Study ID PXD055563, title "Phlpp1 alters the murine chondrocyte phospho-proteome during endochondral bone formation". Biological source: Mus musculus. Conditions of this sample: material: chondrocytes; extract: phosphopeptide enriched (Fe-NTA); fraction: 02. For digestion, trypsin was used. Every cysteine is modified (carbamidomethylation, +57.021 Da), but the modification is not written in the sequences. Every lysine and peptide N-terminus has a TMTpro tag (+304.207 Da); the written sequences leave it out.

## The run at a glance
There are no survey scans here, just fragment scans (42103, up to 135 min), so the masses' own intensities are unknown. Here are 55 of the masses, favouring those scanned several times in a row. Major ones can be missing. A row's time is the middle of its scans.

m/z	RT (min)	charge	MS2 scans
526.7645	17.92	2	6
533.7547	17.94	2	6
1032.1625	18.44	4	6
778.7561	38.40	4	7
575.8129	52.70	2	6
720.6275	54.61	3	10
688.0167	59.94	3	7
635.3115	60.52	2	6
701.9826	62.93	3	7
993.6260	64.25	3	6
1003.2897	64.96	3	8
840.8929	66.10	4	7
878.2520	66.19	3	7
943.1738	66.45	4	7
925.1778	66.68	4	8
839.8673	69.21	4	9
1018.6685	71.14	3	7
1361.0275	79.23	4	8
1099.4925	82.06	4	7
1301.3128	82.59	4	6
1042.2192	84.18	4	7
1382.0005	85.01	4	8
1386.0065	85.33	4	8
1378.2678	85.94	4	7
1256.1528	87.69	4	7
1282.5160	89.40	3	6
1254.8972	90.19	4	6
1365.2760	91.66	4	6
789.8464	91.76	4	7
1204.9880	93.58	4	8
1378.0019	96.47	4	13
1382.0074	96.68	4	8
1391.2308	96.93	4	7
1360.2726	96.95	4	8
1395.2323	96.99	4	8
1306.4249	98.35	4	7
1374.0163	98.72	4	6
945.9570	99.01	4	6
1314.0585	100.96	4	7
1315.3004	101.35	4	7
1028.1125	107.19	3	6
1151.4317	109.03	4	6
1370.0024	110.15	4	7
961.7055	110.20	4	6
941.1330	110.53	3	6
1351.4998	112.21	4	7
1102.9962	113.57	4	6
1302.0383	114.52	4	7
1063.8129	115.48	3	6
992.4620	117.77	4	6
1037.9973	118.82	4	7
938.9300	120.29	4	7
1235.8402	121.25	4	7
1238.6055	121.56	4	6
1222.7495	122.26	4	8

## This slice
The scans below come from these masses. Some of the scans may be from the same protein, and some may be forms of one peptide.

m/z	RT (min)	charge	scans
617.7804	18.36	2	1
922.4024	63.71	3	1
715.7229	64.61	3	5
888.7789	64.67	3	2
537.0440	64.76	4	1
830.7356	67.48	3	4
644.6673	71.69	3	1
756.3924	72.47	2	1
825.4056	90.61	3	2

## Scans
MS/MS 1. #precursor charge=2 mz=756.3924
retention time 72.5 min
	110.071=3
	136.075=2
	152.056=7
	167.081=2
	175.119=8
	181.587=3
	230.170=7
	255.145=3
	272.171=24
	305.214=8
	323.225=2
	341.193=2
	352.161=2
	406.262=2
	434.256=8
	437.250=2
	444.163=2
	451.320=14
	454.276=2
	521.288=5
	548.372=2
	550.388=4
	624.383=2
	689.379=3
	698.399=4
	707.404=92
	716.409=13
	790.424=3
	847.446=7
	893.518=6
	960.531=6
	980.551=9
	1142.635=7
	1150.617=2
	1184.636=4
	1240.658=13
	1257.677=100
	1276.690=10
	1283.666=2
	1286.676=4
Interpretation: ESPATGILS[Phospho]PR (prob. 99%)
Protein: E3 SUMO-protein ligase RanBP2 (Ranbp2, Q9ERU9)
Peaks accounted for:
175.12 y1
255.15 y2-NH3
272.17 y2
305.21 intact tag
341.19 y3-H3PO4
406.26 a1
434.26 b1
454.28 y4-H3PO4
521.29 b2
624.38 y6-H3PO4
689.38 b4
707.40 prec-H3PO4^2
790.42 b5
847.45 b6
893.52 y9-H3PO4
960.53 b7
980.55 y10-H3PO4
1142.64 b9-H3PO4

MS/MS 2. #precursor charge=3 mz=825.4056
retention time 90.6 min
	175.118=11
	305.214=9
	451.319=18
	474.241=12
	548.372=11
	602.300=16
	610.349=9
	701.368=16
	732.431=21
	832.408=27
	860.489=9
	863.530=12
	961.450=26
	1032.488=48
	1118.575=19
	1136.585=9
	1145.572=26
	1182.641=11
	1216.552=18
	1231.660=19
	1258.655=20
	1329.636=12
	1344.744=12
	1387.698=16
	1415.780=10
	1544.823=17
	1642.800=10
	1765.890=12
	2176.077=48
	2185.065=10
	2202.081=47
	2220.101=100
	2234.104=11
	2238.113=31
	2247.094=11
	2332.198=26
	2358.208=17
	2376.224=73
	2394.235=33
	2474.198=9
Interpretation: TRTS[Phospho]QEELLAEMVQGQNR (prob. 55%); TRT[Phospho]SQEELLAEMVQGQNR (prob. 25%); T[Phospho]RTSQEELLAEMVQGQNR (prob. 15%)
Protein: Zinc finger CCCH domain-containing protein 14 (Zc3h14, Q8BJ05)
Peaks accounted for (best match):
175.12 y1
305.21 intact tag
474.24 y4
602.30 y5
701.37 y6
732.43 b4-H3PO4
832.41 y7
860.49 b5-H3PO4
961.45 y8
1032.49 y9
1118.58 b7-H3PO4
1145.57 y10
1216.55 b7
1231.66 b8-H3PO4
1258.66 y11
1329.64 b8
1344.74 b9-H3PO4
1387.70 y12
1415.78 b10-H3PO4
1544.82 b11-H3PO4
1642.80 b11
2474.20 prec

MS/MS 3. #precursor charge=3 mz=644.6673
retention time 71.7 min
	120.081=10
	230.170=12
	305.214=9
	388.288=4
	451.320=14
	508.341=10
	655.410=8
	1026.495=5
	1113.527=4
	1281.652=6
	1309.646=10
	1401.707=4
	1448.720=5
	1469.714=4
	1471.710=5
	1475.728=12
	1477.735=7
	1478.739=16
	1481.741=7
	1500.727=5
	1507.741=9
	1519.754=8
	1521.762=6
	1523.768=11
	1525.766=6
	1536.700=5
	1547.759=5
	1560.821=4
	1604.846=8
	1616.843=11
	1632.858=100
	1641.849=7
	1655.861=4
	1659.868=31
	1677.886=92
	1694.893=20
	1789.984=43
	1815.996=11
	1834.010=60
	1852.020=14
Interpretation: S[Phospho]TSREGFQFGK (prob. 45%); STS[Phospho]REGFQFGK (prob. 25%); ST[Phospho]SREGFQFGK (prob. 20%)
Protein: E3 SUMO-protein ligase RanBP2 (Ranbp2, Q9ERU9)
Peaks accounted for (best match):
120.08 imm. F
305.21 intact tag
451.32 y1
508.34 y2
655.41 y3

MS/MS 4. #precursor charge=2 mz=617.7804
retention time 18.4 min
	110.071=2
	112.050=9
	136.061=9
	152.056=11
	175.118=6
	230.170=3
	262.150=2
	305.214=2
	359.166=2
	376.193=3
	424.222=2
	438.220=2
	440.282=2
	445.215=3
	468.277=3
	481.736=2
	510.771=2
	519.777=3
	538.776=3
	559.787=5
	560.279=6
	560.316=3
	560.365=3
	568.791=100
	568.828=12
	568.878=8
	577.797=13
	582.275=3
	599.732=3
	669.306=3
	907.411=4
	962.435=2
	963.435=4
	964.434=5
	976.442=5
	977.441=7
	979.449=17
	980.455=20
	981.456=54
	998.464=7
Interpretation: YSHS[Phospho]NSR (prob. 95%)
Protein: Elongator complex protein 1 (Elp1, Q7TT37)
Peaks accounted for:
110.07 imm. H
175.12 y1
262.15 y2
305.21 intact tag
359.17 y3-NH3
376.19 y3
438.22 b5-H3PO4^2
440.28 a1
445.22 y4-H3PO4
468.28 b1
481.74 b6-H3PO4^2
568.79 prec-H3PO4^2
582.28 y5-H3PO4
669.31 y6-H3PO4

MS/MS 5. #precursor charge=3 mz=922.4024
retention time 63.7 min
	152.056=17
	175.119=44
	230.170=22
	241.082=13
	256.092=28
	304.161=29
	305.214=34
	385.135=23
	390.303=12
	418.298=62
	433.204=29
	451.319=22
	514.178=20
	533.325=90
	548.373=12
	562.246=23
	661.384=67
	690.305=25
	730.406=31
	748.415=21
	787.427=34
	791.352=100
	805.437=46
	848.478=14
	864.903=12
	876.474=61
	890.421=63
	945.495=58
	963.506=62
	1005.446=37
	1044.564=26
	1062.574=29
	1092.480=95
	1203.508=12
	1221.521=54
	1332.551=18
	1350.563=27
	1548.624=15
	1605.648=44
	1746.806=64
Interpretation: LN[Deamidated]QS[Phospho]GASVGTDEESDVTQEEER (prob. 90%)
Protein: E3 SUMO-protein ligase RanBP2 (Ranbp2, Q9ERU9)
Peaks accounted for:
175.12 y1
304.16 y2
305.21 intact tag
390.30 a1
418.30 b1
433.20 y3
533.33 b2
562.25 y4
661.38 b3
690.31 y5
730.41 b4-H3PO4
787.43 b5-H3PO4
791.35 y6
890.42 y7
945.50 b7-H3PO4
1005.45 y8
1044.56 b8-H3PO4
1092.48 y9
1203.51 y10-H2O
1221.52 y10
1332.55 y11-H2O
1350.56 y11
1548.62 y13-H2O
1605.65 y14-H2O

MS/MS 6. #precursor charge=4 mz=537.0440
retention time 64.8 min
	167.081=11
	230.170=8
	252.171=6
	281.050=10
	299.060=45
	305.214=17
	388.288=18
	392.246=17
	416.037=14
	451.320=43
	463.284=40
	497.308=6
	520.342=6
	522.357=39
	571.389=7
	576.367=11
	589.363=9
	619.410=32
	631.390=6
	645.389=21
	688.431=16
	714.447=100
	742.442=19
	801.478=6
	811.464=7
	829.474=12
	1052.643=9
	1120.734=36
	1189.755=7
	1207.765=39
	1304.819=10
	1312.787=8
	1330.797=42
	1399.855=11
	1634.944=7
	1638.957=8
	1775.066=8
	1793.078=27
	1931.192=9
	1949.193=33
Interpretation: SALS[Phospho]PSKS[Phospho]PAK (prob. 98%)
Protein: E3 SUMO-protein ligase RanBP2 (Ranbp2, Q9ERU9)
Peaks accounted for:
305.21 intact tag
392.25 b1
451.32 y1
463.28 b2
520.34 int. SK
522.36 y2
576.37 b3
619.41 y3
631.39 b7-H3PO4^2
645.39 b4-H3PO4
688.43 y4-H3PO4
742.44 b5-H3PO4
829.47 b6-H3PO4
1120.73 y5-H3PO4
1207.77 y6-H3PO4
1304.82 y7-H3PO4

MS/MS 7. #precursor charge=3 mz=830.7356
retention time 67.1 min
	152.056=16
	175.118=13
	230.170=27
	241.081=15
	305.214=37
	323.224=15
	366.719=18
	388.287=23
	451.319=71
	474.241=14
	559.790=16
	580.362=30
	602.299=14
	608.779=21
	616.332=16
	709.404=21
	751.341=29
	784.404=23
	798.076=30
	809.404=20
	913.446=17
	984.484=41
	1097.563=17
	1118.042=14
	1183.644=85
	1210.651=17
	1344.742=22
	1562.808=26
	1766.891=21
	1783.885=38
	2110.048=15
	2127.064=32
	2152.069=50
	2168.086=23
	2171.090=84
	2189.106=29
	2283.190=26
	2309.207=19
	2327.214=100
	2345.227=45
Interpretation: TRTS[Phospho]QEELLAEM[Oxidation]VQGQNR (prob. 60%); TRT[Phospho]SQEELLAEM[Oxidation]VQGQNR (prob. 15%); T[Phospho]RTSQEELLAEM[Oxidation]VQGQNR (prob. 10%)
Protein: Zinc finger CCCH domain-containing protein 14 (Zc3h14, Q8BJ05)
Peaks accounted for (best match):
175.12 y1
305.21 intact tag
366.72 b4-H3PO4^2
474.24 y4
559.79 b7-H3PO4^2
602.30 y5
608.78 b7^2
616.33 b8-H3PO4^2
784.40 y7-CH4SO
798.08 prec-H3PO4^3
809.40 prec-CH4SO^3
913.45 y8-CH4SO
984.48 y9-CH4SO
1097.56 y10-CH4SO
1210.65 y11-CH4SO
1344.74 b9-H3PO4

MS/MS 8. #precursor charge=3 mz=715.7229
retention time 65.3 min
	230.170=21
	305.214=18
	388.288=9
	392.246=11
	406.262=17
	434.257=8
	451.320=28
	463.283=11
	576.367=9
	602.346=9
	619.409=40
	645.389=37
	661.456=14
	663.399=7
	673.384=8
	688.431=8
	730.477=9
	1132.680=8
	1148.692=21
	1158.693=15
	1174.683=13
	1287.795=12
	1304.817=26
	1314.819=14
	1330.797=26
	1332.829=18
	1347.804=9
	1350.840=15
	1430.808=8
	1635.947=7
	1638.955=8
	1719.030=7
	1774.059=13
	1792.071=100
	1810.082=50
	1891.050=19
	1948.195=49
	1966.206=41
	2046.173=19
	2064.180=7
The same neutral mass as scan 6, at another charge. Recurring here: that scan's b1, b2, b3, y1 and y3.
Interpretation: SALS[Phospho]PSKS[Phospho]PAK (prob. 85%); SALSPS[Phospho]KS[Phospho]PAK (prob. 5%); SALS[Phospho]PS[Phospho]KSPAK (prob. 5%)
Protein: E3 SUMO-protein ligase RanBP2 (Ranbp2, Q9ERU9)
Peaks accounted for (best match):
305.21 intact tag
392.25 b1
451.32 y1
463.28 b2
576.37 b3
619.41 y3
645.39 b4-H3PO4
688.43 y4-H3PO4
1304.82 y7-H3PO4

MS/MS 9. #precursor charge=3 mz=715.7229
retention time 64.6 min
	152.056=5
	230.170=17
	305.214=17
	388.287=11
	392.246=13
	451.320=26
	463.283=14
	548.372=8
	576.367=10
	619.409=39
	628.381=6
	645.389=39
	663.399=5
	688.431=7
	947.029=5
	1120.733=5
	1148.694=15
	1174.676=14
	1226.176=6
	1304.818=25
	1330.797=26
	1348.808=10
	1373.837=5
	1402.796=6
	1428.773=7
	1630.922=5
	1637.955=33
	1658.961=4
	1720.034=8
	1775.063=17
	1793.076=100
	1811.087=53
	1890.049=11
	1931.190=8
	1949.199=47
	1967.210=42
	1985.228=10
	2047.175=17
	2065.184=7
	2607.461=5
The same precursor as scan 8. Shared peaks include scan 8's b1, b2, b3, y1 and y3.
Interpretation: SALS[Phospho]PSKS[Phospho]PAK (prob. 95%)
Protein: E3 SUMO-protein ligase RanBP2 (Ranbp2, Q9ERU9)
Peaks accounted for:
305.21 intact tag
392.25 b1
451.32 y1
463.28 b2
548.37 a3
576.37 b3
619.41 y3
645.39 b4-H3PO4
688.43 y4-H3PO4
1120.73 y5-H3PO4
1304.82 y7-H3PO4
1402.80 y7
1428.77 b8-H3PO4

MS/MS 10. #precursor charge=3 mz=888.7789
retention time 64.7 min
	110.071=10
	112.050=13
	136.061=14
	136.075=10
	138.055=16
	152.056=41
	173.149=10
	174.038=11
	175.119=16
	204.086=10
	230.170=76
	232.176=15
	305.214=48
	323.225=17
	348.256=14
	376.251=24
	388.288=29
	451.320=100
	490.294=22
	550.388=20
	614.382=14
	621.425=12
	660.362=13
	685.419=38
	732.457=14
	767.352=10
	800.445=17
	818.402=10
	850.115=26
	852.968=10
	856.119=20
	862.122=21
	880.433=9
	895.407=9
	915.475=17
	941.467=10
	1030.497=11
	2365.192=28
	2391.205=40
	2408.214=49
Interpretation: ANTS[Phospho]SDLEKDDDAYK (prob. 45%); ANTSS[Phospho]DLEKDDDAYK (prob. 35%); ANT[Phospho]SSDLEKDDDAYK (prob. 20%)
Protein: E3 SUMO-protein ligase RanBP2 (Ranbp2, Q9ERU9)
Peaks accounted for (best match):
136.08 imm. Y
305.21 intact tag
348.26 a1
376.25 b1
451.32 y1
490.29 b2
614.38 y2
660.36 b4-H3PO4
685.42 y3
800.45 y4
852.97 y9^2
856.12 prec-H3PO4^3
915.48 y5
941.47 b12-H3PO4^2
1030.50 y6

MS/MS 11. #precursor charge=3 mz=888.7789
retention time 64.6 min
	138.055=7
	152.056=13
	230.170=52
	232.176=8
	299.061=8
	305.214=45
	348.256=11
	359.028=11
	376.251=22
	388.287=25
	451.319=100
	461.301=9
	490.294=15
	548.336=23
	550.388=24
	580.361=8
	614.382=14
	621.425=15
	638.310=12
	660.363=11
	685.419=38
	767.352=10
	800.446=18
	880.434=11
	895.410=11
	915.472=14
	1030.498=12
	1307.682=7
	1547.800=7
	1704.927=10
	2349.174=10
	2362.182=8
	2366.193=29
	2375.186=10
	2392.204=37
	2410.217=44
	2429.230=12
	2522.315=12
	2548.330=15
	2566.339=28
Interpretation: ANTS[Phospho]SDLEKDDDAYK (prob. 40%); ANTSS[Phospho]DLEKDDDAYK (prob. 35%); ANT[Phospho]SSDLEKDDDAYK (prob. 20%)
Protein: E3 SUMO-protein ligase RanBP2 (Ranbp2, Q9ERU9)
Peaks accounted for (best match):
305.21 intact tag
348.26 a1
376.25 b1
451.32 y1
490.29 b2
614.38 y2
660.36 b4-H3PO4
685.42 y3
800.45 y4
915.47 y5
1030.50 y6
1704.93 y9

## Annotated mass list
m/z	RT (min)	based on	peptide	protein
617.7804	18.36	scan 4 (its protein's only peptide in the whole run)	YSHS[Phospho]NSR	Elp1 (rests on one peptide)
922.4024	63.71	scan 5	LN[Deamidated]QS[Phospho]GASVGTDEESDVTQEEER	Ranbp2
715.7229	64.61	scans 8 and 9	SALS[Phospho]PSKS[Phospho]PAK	Ranbp2
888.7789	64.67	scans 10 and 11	ANTS[Phospho]SDLEKDDDAYK (site uncertain)	Ranbp2
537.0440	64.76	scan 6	SALS[Phospho]PSKS[Phospho]PAK	Ranbp2
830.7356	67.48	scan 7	TRTS[Phospho]QEELLAEM[Oxidation]VQGQNR (site uncertain)	Zc3h14
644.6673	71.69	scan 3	S[Phospho]TSREGFQFGK (site uncertain)	Ranbp2
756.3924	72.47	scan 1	ESPATGILS[Phospho]PR	Ranbp2
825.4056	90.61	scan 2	TRTS[Phospho]QEELLAEMVQGQNR (site uncertain)	Zc3h14

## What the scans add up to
- Scans 1, 3, 5, 6, 8, 9, 10 and 11: 5 peptides of E3 SUMO-protein ligase RanBP2 (Ranbp2, Q9ERU9). These scans cover residues 946-956, 1790-1800, 1827-1841 and 2110-2142 of its 3053 residues.